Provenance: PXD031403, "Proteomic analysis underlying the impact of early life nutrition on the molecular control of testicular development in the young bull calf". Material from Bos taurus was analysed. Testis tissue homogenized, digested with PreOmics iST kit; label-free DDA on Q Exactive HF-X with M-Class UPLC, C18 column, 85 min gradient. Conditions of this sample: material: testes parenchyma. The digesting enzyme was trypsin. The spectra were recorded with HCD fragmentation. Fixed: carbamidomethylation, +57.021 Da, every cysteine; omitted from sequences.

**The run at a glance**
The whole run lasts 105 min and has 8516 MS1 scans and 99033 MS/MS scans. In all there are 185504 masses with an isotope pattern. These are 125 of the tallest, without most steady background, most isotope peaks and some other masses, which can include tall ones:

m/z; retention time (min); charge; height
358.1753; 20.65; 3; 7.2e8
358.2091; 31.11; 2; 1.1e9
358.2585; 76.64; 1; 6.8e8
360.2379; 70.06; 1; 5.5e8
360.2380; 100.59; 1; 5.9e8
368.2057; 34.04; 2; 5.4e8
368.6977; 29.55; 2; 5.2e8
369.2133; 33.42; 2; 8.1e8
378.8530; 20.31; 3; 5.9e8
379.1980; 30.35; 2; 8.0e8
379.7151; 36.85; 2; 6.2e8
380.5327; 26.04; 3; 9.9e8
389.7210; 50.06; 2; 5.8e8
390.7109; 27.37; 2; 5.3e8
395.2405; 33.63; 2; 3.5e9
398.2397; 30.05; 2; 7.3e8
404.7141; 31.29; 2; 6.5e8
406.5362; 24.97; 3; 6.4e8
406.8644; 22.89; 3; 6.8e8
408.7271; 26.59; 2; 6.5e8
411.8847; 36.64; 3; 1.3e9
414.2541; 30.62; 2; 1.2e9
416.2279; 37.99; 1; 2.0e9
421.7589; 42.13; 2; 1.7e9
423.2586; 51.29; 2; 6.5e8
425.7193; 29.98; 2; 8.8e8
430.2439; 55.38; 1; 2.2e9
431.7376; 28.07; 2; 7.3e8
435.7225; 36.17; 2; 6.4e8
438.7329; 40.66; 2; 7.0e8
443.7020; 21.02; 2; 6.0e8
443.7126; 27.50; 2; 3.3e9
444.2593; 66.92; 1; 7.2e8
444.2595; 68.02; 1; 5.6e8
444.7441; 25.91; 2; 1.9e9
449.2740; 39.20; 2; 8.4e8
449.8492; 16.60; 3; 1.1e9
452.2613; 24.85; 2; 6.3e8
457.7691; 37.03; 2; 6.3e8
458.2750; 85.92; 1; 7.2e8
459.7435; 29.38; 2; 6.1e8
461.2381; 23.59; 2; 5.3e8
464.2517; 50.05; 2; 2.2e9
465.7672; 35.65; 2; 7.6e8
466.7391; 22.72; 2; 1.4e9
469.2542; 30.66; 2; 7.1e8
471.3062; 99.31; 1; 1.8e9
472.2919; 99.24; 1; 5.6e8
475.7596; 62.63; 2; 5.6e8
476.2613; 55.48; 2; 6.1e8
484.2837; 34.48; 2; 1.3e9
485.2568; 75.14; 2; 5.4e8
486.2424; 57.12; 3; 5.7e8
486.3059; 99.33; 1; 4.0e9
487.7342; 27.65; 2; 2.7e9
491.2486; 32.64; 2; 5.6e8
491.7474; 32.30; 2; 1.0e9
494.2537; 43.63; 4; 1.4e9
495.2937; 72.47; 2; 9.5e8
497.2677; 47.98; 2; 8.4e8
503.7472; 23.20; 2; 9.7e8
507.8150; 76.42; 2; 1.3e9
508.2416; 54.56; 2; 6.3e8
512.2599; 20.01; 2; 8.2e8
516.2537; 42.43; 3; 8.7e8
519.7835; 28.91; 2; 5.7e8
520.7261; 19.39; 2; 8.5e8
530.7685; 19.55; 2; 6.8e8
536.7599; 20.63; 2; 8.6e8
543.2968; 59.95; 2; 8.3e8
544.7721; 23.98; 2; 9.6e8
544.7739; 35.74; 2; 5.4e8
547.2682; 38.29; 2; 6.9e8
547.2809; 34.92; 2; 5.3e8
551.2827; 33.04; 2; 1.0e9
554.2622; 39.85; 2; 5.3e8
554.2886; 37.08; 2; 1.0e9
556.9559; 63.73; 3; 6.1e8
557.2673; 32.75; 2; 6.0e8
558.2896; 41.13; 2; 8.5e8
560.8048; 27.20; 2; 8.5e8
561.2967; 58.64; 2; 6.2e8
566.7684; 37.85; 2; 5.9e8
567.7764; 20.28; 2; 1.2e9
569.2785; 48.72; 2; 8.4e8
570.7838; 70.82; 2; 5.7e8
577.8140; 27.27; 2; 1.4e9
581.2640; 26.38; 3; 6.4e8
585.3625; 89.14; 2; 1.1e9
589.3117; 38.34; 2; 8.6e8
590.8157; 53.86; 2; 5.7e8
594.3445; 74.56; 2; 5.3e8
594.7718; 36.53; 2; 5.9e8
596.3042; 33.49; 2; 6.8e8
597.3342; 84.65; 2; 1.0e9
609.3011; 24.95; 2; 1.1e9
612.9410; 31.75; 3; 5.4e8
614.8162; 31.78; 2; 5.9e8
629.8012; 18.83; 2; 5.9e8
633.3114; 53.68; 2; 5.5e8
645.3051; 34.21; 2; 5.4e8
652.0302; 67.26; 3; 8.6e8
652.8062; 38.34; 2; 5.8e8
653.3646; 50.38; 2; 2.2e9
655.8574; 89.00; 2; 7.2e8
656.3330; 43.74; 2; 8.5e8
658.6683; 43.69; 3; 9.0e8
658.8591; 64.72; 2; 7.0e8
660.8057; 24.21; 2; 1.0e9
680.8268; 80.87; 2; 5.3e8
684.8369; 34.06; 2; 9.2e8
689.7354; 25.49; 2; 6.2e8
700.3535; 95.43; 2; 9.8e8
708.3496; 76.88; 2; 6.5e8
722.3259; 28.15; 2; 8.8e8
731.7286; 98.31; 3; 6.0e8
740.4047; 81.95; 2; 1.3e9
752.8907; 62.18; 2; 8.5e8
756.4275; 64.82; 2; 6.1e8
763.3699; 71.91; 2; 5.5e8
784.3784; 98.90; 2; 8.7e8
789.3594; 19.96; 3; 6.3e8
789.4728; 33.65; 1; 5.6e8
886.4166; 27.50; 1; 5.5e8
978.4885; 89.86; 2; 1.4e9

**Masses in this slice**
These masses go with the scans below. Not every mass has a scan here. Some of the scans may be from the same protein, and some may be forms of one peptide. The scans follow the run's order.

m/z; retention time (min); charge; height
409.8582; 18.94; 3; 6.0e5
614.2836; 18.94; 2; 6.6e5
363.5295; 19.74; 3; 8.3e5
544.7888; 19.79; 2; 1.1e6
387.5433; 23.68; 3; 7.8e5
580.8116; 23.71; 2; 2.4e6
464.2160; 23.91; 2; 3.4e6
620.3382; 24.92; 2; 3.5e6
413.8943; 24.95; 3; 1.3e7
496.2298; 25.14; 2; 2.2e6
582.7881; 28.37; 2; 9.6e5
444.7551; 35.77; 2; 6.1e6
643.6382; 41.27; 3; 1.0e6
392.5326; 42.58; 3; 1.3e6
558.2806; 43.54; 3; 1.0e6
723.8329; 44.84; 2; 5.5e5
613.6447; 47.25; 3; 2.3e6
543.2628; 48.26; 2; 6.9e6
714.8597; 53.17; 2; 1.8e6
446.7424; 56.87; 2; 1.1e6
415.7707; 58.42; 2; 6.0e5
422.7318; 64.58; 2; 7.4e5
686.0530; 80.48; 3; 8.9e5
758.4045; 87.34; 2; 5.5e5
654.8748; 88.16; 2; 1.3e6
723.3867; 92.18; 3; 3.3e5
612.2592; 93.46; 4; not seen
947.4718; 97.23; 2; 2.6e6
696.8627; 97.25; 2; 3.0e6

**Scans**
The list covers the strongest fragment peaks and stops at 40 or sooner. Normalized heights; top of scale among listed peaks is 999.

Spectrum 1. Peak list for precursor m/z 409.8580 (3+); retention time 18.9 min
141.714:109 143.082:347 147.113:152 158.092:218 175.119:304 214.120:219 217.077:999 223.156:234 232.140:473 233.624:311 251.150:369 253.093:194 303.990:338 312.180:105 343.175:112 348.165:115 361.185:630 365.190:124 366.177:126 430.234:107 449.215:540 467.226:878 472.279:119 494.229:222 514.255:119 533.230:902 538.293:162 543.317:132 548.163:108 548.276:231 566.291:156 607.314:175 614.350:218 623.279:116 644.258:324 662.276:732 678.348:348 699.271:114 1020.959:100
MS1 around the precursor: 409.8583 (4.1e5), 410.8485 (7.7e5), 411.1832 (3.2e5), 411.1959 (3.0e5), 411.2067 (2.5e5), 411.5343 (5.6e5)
Potential peptides:
  HIDTVEGDEGR (0.99)
From: Hexokinase-2 (HK2, A0A3Q1LZ02)
Annotation:
- 533.230: y5
- 467.226: b4
- 662.276: y6
- 361.185: y3
- 449.215: b4-H2O
- 232.140: y2
- 251.150: b2
- 644.258: y6-H2O
- 175.119: y1
- 223.156: a2
- 548.276: b5-H2O
- 158.092: y1-NH3
- 566.291: b5
- 366.177: b3
- 348.165: b6²⁺
- 343.175: y3-H2O
Probably mixed in: AAALEAM[+15.9949]K/2 at m/z 410.72, with b2 143.082, y1 147.113, b3 214.120, y4 494.229, y5 607.314, y6 678.348

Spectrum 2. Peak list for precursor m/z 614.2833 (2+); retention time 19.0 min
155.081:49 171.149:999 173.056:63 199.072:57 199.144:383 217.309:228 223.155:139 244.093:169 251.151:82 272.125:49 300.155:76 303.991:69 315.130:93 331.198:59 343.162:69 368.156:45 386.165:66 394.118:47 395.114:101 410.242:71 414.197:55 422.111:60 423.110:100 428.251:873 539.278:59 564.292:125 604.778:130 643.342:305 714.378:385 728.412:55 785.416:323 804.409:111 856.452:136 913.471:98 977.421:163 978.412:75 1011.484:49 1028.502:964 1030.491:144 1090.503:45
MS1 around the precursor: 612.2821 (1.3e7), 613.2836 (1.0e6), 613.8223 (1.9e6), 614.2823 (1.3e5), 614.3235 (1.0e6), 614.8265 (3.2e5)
Potential peptides:
  HIDTVEGDEGR (0.60)
  none of these (0.40)
From: Hexokinase-2 (HK2, A0A3Q1LZ02), if the peptide is right
Annotation:
- 977.421: y9
- 223.155: a2
- 251.151: b2
- 978.412: b9-H2O
- 1090.503: y10

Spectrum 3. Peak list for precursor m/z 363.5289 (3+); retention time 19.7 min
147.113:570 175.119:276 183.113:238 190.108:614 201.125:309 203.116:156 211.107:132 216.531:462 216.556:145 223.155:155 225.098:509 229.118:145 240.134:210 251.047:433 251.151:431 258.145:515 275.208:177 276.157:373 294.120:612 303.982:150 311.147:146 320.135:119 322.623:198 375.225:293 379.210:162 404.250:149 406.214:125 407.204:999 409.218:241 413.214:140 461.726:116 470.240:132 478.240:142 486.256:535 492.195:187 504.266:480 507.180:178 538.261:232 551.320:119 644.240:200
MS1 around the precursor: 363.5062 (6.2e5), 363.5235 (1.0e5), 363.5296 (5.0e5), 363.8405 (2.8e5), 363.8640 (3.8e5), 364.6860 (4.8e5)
Potential peptides:
  HLTGEFEKK (0.90)
From: GTP-binding nuclear protein Ran (RAN, Q3T054)
Annotation:
- 147.113: y1
- 251.151: b2
- 409.218: b4
- 538.261: b5
- 275.208: y2
- 223.155: a2
- 404.250: y3
- 551.320: y4

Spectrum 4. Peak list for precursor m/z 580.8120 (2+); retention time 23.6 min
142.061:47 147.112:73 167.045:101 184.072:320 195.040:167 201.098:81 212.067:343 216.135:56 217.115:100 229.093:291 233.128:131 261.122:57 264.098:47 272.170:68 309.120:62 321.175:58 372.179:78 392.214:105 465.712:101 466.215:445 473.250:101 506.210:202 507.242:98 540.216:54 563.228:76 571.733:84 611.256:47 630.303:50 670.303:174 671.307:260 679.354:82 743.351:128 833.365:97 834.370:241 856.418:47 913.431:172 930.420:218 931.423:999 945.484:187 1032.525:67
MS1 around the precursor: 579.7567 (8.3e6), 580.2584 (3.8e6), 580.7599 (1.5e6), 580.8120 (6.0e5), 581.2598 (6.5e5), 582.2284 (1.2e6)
Potential peptides:
  KSPSDTEGLVK (0.90)
From: Myelin protein zero-like protein 1 (MPZL1, Q32PI9)
Annotation:
- 945.484: y9
- 473.250: y9²⁺
- 147.112: y1
- 1032.525: y10
- 216.135: b2
Probably mixed in: NNPYYDASSK/2 at m/z 579.76, with b2 229.093, y3 321.175, y4 392.214, y5 507.242, y6 670.303, y7 833.365, y8 930.420

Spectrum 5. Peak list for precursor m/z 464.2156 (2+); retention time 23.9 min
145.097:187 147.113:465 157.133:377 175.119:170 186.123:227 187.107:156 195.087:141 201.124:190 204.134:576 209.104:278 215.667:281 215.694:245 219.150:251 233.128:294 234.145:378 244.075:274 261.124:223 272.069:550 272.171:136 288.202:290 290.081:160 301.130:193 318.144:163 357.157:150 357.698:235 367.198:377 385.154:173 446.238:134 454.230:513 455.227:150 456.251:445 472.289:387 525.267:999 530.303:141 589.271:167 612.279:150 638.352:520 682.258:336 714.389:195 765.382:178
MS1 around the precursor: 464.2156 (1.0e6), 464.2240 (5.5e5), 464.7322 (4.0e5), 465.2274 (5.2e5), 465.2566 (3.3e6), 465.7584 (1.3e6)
Potential peptides:
  ECIAGYSK (0.99)
From: Protein disulfide isomerase CRELD2 (CRELD2, Q2KIT5)
Annotation:
- 525.267: y5
- 272.069: b2-H2O
- 638.352: y6
- 454.230: y4
- 147.113: y1
- 234.145: y2
- 385.154: b3-H2O
- 290.081: b2

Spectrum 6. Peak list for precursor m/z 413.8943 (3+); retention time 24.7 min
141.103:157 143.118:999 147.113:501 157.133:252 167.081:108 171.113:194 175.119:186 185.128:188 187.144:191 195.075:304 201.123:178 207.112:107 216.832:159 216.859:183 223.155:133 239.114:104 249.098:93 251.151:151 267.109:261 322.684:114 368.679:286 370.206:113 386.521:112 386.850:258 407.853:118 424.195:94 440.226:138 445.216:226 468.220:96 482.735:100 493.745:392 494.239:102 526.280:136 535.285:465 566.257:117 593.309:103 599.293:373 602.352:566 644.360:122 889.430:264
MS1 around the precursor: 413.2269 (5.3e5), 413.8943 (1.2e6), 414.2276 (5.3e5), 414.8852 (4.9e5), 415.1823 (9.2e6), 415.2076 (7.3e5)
Potential peptides:
  GLGATTHPTASVK (0.90)
From: Hexokinase-2 (HK2, A0A3Q1LZ02)
Annotation:
- 143.118: a2
- 602.352: y6
- 147.113: y1
- 535.285: y11²⁺
- 171.113: b2
- 526.280: y11-H2O²⁺
- 370.206: y7²⁺

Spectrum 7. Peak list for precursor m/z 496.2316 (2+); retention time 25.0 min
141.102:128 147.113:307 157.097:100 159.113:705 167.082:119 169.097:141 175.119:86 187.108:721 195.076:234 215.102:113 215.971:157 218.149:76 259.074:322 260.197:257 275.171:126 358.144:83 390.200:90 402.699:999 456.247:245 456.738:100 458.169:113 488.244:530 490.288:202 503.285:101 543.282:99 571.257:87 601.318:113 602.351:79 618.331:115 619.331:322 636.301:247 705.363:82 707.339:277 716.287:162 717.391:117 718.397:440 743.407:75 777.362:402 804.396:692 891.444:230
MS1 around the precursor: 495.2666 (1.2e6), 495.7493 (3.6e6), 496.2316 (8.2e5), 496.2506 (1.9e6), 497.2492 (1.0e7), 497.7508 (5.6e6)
Potential peptides:
  ADPAECSIK at M+1 (0.80)
  none of these (0.20)
Annotation:
- 402.699: y7²⁺
- 804.396: y7
- 147.113: y1
- 707.339: y6
- 260.197: y2
- 636.301: y5
- 458.169: internal PAEC
Probably mixed in: VSSDVIDQK/2 at m/z 495.76, with b2 187.108, y2 275.171, y3 390.200, y4 503.285, b6 601.318, y5 602.351, y8 891.444

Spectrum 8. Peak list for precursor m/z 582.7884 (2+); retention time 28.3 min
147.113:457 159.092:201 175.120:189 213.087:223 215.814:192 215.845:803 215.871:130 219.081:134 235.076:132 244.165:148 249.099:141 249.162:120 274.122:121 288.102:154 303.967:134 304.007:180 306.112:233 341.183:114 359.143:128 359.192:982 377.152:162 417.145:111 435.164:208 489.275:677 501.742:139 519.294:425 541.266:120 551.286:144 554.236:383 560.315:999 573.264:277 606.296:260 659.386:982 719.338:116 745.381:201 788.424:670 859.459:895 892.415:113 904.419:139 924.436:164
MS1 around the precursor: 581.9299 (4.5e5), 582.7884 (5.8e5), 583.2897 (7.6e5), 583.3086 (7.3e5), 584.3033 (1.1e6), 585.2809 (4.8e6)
Potential peptides:
  ASM[+15.9949]AEVAGGLSR (0.99)
From: Elastin microfibril interfacer 3 (EMILIN3, F1N2E4)
Annotation:
- 560.315: y6
- 659.386: y7
- 859.459: y9
- 489.275: y5
- 788.424: y8
- 306.112: b3
- 175.120: y1
- 377.152: b4
- 288.102: b3-H2O
- 219.081: internal M[+15.9949]A
- 235.076: internal SM[+15.9949]
- 359.143: b4-H2O
- 541.266: b6-CH4SO

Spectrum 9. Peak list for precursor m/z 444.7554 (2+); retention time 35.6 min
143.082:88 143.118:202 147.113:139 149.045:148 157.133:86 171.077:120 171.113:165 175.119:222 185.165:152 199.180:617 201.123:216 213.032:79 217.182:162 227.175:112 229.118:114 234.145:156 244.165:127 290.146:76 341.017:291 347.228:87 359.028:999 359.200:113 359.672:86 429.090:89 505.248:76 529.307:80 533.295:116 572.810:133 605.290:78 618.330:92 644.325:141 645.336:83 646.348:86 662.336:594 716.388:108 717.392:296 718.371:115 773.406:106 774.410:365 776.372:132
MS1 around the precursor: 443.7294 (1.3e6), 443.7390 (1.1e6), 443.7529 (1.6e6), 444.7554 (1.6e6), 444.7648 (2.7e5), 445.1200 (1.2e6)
Potential peptides:
  LIEADISK (0.99)
From: CDK5 regulatory subunit associated protein 3 (CDK5RAP3, Q0VCV3)
Annotation:
- 199.180: a2
- 662.336: y6
- 234.145: y2
- 644.325: y6-H2O
- 147.113: y1
- 533.295: y5
- 227.175: b2
- 347.228: y3

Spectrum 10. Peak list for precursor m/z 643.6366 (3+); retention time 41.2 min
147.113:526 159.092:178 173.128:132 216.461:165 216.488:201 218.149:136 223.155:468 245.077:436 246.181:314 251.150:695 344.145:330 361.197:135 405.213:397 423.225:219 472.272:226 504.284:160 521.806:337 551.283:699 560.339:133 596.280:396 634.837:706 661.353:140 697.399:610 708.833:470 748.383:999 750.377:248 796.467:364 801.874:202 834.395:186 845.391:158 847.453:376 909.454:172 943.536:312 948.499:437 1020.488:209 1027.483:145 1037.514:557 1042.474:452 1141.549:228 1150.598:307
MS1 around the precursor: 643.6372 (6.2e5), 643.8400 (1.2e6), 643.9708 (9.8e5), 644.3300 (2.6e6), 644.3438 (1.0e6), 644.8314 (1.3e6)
Potential peptides:
  AAPSWPESHSSTDSASLAK (0.90)
From: Lysine-specific demethylase (KDM3B, E1BE97)
Annotation:
- 147.113: y1
- 708.833: y14²⁺
- 596.280: y17³⁺
- 472.272: y5-NH3
- 801.874: y15²⁺
- 159.092: W immonium
- 845.391: y16²⁺
- 218.149: y2
Probably mixed in: HLQEEIYEVK/2 at m/z 644.33, with y2 246.181, b2 251.150, b6 750.377, y7 909.454, y8 1037.514, b9 1141.549, y9 1150.598

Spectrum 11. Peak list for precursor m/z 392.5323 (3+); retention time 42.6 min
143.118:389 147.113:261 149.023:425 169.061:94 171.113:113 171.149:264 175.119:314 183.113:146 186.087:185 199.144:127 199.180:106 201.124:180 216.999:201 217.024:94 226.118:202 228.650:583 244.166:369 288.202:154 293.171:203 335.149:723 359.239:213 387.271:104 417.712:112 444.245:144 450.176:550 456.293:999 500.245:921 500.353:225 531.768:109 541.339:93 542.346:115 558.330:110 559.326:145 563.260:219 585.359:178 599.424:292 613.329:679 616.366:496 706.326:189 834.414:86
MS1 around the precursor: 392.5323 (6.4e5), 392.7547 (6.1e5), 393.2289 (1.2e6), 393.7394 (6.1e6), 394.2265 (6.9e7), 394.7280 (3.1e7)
Potential peptides:
  LRDDLLDCR (0.99)
From: Elastin microfibril interfacer 3 (EMILIN3, F1N2E4)
Annotation:
- 500.245: b4
- 335.149: y2
- 613.329: b5
- 450.176: y3
- 175.119: y1
- 563.260: y4

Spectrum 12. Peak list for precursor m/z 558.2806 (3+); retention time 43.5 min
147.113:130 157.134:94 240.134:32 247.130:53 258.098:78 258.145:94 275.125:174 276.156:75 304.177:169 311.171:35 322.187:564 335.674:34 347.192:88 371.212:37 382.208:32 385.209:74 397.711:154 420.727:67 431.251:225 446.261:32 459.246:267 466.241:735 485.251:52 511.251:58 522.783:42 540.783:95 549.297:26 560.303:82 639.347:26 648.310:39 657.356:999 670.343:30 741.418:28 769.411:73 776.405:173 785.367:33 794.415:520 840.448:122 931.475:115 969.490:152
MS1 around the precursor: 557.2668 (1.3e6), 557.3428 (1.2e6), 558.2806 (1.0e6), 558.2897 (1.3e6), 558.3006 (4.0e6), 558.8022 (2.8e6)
Potential peptides: no confident match

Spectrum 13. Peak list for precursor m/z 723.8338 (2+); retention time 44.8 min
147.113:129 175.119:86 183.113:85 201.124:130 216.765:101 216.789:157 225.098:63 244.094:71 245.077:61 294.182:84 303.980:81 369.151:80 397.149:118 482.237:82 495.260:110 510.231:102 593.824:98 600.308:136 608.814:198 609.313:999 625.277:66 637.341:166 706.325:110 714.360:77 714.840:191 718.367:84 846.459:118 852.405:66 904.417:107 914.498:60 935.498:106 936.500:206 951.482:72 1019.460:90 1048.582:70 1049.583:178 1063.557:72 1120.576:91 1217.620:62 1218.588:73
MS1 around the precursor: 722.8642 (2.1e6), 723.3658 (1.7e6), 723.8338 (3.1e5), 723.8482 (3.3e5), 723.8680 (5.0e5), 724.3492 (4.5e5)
Potential peptides:
  QGLEDGESAAQWR (0.90)
From: Presenilin-2 (PSEN2, Q9XT96)
Annotation:
- 714.840: p-H2O²⁺
- 904.417: y8
- 510.231: y9²⁺
- 1019.460: y9
- 175.119: y1
- 718.367: y6

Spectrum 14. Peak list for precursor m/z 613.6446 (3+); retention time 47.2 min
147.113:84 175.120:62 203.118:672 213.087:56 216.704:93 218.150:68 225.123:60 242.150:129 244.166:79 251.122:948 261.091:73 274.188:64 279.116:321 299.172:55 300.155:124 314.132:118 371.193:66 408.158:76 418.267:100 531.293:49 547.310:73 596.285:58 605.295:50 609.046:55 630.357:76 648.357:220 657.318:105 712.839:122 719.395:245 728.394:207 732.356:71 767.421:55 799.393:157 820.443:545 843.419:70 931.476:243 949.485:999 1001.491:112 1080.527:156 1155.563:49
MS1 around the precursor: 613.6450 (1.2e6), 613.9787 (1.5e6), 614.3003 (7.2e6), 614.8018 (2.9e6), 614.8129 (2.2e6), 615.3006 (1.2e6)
Potential peptides:
  LQGVQSACDLHVQEVR (0.99)
From: Elastin microfibril interfacer 3 (EMILIN3, F1N2E4)
Annotation:
- 799.393: y14²⁺
- 242.150: b2
- 712.839: y12-NH3²⁺
- 657.318: y11²⁺
- 630.357: y5
- 274.188: y2
- 175.120: y1
- 225.123: b2-NH3
- 596.285: b11-H2O²⁺
- 299.172: b3
- 767.421: y6
- 605.295: b11²⁺
- 531.293: y4
- 1155.563: y9

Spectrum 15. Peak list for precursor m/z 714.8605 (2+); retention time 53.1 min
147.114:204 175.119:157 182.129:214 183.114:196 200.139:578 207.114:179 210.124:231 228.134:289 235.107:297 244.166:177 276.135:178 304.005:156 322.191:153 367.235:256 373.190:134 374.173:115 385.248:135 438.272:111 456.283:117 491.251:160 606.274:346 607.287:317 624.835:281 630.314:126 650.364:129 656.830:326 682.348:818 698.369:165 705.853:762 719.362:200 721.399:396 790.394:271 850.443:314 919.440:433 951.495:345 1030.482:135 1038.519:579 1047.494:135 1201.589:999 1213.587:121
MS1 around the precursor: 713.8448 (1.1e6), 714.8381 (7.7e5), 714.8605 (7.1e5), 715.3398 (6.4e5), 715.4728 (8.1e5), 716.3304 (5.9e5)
Potential peptides:
  QVYSTEAQTVFR (0.99)
From: Multiple EGF like domains 6 (MEGF6, E1BGE0)
Annotation:
- 1201.589: y10
- 705.853: p-H2O²⁺
- 1038.519: y9
- 200.139: a2
- 721.399: y6
- 951.495: y8
- 850.443: y7
- 228.134: b2
- 210.124: b2-H2O
- 175.119: y1
- 322.191: y2
- 373.190: b3-H2O
- 650.364: y5
- 374.173: b3-NH3

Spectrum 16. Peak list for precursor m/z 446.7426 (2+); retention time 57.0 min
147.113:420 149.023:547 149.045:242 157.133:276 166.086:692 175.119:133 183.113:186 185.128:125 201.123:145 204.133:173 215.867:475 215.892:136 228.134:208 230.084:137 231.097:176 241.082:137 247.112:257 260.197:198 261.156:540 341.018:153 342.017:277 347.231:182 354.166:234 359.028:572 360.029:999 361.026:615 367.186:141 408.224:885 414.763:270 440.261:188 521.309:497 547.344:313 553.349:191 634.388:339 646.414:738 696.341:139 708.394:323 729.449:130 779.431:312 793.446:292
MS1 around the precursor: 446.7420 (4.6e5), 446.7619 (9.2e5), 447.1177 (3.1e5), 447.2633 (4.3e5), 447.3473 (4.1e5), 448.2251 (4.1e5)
Potential peptides:
  EELLFGGK (0.99)
From: Hexokinase-2 (HK2, A0A3Q1LZ02)
Annotation:
- 408.224: y4
- 261.156: y3
- 521.309: y5
- 147.113: y1
- 634.388: y6
- 354.166: b3-H2O
- 231.097: a2
- 204.133: y2
- 241.082: b2-H2O

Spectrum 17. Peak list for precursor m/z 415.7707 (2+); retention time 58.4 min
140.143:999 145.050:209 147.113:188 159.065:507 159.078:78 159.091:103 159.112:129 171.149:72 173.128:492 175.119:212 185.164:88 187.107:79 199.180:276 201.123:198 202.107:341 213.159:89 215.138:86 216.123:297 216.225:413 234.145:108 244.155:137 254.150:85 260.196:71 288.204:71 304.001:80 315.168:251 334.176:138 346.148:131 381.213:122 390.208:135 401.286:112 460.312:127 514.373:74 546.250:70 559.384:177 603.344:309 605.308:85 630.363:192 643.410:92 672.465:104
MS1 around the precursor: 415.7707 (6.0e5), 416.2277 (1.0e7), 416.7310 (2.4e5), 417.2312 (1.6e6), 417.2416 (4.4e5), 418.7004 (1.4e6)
Potential peptides:
  ASLVLLSK (0.90)
From: Regulatory factor X1 (RFX1, E1BP11)
Annotation:
- 147.113: y1
- 559.384: y5
- 460.312: y4
- 234.145: y2
- 672.465: y6
- 254.150: b3-H2O
- 159.078: b2

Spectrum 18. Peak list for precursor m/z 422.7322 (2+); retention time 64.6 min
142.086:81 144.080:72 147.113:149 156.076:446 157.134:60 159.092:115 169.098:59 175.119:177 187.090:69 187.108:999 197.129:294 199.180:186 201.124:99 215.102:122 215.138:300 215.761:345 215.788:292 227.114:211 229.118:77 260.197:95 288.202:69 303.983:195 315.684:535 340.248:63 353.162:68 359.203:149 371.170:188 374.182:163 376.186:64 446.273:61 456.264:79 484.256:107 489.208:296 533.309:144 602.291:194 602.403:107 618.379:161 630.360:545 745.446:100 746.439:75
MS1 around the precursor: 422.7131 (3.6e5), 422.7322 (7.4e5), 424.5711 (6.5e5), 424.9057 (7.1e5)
Potential peptides:
  DVPSWLK (0.99)
From: Sterile alpha motif domain containing 4B (SAMD4B, A0A3Q1MC91)
Annotation:
- 187.108: a2
- 630.360: y5
- 315.684: y5²⁺
- 371.170: internal PSW
- 147.113: y1
- 533.309: y4
- 215.102: b2
- 159.092: W immonium
- 484.256: internal PSWL
- 260.197: y2
- 353.162: internal PSW-H2O
- 446.273: y3

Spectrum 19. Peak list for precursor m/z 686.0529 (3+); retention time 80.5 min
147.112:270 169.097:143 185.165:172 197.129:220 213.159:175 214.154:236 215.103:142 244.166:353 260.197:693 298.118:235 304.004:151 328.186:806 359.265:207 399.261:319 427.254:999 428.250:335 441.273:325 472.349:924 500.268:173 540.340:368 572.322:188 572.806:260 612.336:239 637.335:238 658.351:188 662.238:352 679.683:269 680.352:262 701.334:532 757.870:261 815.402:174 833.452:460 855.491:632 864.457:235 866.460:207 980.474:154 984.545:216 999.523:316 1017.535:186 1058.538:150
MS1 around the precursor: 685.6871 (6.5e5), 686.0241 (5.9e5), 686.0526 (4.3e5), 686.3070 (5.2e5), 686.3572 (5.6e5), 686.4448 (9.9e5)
Potential peptides:
  VGSHPELLPSIAPSQSLVPK (0.90)
From: Nuclear receptor coactivator 6 (NCOA6, A0ABI0P1I6)
Annotation:
- 855.491: y8
- 833.452: b8
- 244.166: y2
- 428.250: y8²⁺
- 999.523: b10-H2O
- 147.112: y1
- 612.336: internal PSQSLV
- 1017.535: b10
- 500.268: b10-H2O²⁺

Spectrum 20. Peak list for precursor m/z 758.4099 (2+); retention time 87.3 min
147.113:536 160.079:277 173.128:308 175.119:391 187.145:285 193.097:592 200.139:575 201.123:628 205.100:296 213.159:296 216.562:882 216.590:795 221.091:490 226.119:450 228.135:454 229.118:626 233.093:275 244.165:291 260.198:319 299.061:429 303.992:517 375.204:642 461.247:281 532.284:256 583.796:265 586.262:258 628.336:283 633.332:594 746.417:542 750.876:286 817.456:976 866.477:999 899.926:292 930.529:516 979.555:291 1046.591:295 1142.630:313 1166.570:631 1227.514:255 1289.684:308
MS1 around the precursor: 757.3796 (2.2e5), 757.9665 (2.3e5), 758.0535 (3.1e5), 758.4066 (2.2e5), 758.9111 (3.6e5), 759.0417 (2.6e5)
Potential peptides:
  LDVEEIALTAASQR (0.90)
From: Gamma-parvin (PARVG, A0A3Q1MWG8)
Annotation:
- 817.456: y8
- 201.123: a2
- 229.118: b2
- 633.332: y6
- 746.417: y7
- 175.119: y1
- 461.247: y4
- 532.284: y5

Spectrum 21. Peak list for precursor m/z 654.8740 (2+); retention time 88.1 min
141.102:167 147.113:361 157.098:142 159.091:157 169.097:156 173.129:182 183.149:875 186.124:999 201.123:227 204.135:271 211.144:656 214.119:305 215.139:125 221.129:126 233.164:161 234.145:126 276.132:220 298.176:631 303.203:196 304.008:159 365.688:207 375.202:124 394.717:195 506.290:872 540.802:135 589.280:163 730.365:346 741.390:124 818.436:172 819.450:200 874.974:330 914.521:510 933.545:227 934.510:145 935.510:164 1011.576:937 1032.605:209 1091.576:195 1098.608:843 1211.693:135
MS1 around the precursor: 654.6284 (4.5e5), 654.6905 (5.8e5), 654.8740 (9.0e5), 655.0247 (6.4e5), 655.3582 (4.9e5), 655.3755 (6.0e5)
Potential peptides:
  PLSPPLDEILSK (0.99)
From: Elastin microfibril interfacer 3 (EMILIN3, F1N2E4)
Annotation:
- 1011.576: y9
- 183.149: a2
- 506.290: y9²⁺
- 1098.608: y10
- 211.144: b2
- 298.176: b3
- 914.521: y8
- 147.113: y1
- 201.123: internal LS
- 173.129: internal LS-CO
- 540.802: y10-H2O²⁺
- 1211.693: y11
- 234.145: y2

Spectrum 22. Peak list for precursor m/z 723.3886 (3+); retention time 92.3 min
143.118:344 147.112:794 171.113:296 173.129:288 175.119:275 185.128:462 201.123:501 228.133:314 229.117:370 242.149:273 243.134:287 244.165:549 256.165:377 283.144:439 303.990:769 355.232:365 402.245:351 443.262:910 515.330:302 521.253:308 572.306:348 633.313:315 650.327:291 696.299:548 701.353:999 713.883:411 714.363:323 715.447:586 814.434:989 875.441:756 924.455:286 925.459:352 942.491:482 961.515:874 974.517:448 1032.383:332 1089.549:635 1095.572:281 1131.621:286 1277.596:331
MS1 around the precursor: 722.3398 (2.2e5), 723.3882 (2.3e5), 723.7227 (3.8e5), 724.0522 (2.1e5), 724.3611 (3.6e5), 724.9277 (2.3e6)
Potential peptides:
  LAAVLESVDQSLQLEEPQAK (0.90)
From: Gamma-parvin (PARVG, A0A3Q1MWG8)
Annotation:
- 701.353: y6
- 814.434: y7
- 443.262: y4
- 147.112: y1
- 201.123: y2-NH3
- 942.491: y8
- 185.128: b2
- 256.165: b3
- 355.232: b4
- 925.459: y8-NH3
- 572.306: y5
- 1095.572: b11-H2O
- 242.149: internal AAV

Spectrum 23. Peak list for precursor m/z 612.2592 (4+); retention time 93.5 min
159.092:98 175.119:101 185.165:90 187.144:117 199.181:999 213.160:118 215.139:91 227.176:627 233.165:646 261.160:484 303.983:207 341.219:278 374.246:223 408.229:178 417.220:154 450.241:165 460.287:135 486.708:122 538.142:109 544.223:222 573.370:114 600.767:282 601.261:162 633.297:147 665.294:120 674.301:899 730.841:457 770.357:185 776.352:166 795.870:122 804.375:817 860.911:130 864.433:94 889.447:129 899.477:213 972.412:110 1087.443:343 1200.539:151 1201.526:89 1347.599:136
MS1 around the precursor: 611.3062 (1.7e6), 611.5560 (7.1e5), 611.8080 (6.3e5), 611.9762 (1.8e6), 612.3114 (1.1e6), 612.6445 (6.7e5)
Potential peptides: no peptide assigned
Some peaks fit a peptide that may have been co-isolated: ILFIFIDSDHTDNQR/3 at m/z 611.98, with y1 175.119, b2 227.176, b3 374.246, y3 417.220, y5 633.297, y6 770.357, y8 972.412, y9 1087.443, y11 1347.599

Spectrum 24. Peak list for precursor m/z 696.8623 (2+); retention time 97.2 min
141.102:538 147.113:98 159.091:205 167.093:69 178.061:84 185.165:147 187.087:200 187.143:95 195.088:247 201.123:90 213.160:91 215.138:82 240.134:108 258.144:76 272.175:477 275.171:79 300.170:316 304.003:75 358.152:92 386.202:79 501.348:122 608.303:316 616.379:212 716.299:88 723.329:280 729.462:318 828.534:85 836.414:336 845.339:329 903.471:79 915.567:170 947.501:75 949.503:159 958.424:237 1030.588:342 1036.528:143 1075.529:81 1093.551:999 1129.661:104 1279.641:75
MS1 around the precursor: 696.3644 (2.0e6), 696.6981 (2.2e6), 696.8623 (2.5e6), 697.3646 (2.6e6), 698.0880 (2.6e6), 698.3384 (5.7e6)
Potential peptides:
  LWGSLLDGFEQK (0.99)
From: Elastin microfibril interfacer 3 (EMILIN3, F1N2E4)
Annotation:
- 1093.551: y10
- 272.175: a2
- 836.414: y7
- 608.303: y5
- 300.170: b2
- 723.329: y6
- 159.091: W immonium
- 949.503: y8
- 1036.528: y9
- 147.113: y1
- 201.123: internal SL
- 275.171: y2
- 386.202: y3-H2O
- 258.144: y2-NH3
- 1279.641: y11
Probably mixed in: GHYTEGAELVDSVLDVVRK/3 at m/z 696.36, with b2 195.088, b3 358.152, y4 501.348, y5 616.379, b7 716.299, y6 729.462, y7 828.534, b8 845.339, y8 915.567, b9 958.424, y9 1030.588, y10 1129.661

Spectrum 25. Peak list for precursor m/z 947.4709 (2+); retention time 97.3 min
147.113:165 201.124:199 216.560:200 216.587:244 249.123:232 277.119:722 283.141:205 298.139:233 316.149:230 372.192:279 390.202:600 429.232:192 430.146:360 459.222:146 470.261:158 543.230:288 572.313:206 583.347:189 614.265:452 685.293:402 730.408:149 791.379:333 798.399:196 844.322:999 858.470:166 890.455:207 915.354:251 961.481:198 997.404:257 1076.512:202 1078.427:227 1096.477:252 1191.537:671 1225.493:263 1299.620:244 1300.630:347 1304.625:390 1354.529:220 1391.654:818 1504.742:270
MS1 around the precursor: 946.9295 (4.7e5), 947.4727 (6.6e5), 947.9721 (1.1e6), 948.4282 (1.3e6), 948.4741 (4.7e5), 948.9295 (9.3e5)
Potential peptides:
  EFLLSLDDAVDETEAVK (0.99)
From: Serrate RNA effector molecule homolog (SRRT, A4IFB1)
Annotation:
- 1391.654: y13
- 277.119: b2
- 1191.537: y11
- 390.202: b3
- 1304.625: y12
- 791.379: y7
- 372.192: b3-H2O
- 1504.742: y14
- 298.139: internal SLD-H2O
- 249.123: a2
- 316.149: internal SLD
- 890.455: y8
- 572.313: b5-H2O
- 1076.512: y10
- 201.124: internal LS
- 961.481: y9
- 429.232: y4-NH3
- 147.113: y1

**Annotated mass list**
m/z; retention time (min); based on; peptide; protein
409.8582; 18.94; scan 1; HIDTVEGDEGR; HK2
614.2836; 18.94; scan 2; HIDTVEGDEGR (uncertain); HK2, if the peptide is right
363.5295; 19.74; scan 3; HLTGEFEKK; RAN
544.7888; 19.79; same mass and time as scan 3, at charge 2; HLTGEFEKK; RAN
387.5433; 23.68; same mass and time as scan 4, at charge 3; KSPSDTEGLVK; MPZL1
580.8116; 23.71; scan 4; KSPSDTEGLVK; MPZL1
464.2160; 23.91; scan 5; ECIAGYSK; CRELD2
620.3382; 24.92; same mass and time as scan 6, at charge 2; GLGATTHPTASVK; HK2
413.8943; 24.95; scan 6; GLGATTHPTASVK; HK2
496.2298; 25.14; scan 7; ADPAECSIK at M+1 (uncertain); -
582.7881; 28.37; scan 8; ASM[+15.9949]AEVAGGLSR; EMILIN3
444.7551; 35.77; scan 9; LIEADISK; CDK5RAP3
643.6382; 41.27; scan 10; AAPSWPESHSSTDSASLAK; KDM3B
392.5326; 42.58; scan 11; LRDDLLDCR; EMILIN3
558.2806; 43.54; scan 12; unknown; -
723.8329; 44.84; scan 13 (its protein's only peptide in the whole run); QGLEDGESAAQWR; PSEN2 (rests on one peptide)
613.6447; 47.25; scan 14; LQGVQSACDLHVQEVR; EMILIN3
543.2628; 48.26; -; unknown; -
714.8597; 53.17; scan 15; QVYSTEAQTVFR; MEGF6
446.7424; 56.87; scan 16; EELLFGGK; HK2
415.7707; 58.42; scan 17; ASLVLLSK; RFX1
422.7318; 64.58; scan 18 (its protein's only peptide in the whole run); DVPSWLK; SAMD4B (rests on one peptide)
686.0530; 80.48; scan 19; VGSHPELLPSIAPSQSLVPK; NCOA6
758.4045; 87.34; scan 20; LDVEEIALTAASQR; PARVG
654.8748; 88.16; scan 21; PLSPPLDEILSK; EMILIN3
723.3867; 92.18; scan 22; LAAVLESVDQSLQLEEPQAK; PARVG
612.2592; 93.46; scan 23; unknown; -
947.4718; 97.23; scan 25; EFLLSLDDAVDETEAVK; SRRT
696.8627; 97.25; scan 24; LWGSLLDGFEQK; EMILIN3

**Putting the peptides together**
- Scans 1, 6 and 16: 3 peptides of Hexokinase-2 (HK2, A0A3Q1LZ02). These scans cover residues 50-62, 244-254 and 316-323 of its 917 residues. Scan 2 may belong here too.
- Scans 8, 11, 14, 21 and 24: 5 peptides of Elastin microfibril interfacer 3 (EMILIN3, F1N2E4). These scans cover residues 367-378, 435-462, 787-798 and 869-877 of its 890 residues.
- Scans 20 and 22: 2 peptides of Gamma-parvin (PARVG, A0A3Q1MWG8). These scans cover residues 187-200 and 203-222 of its 428 residues.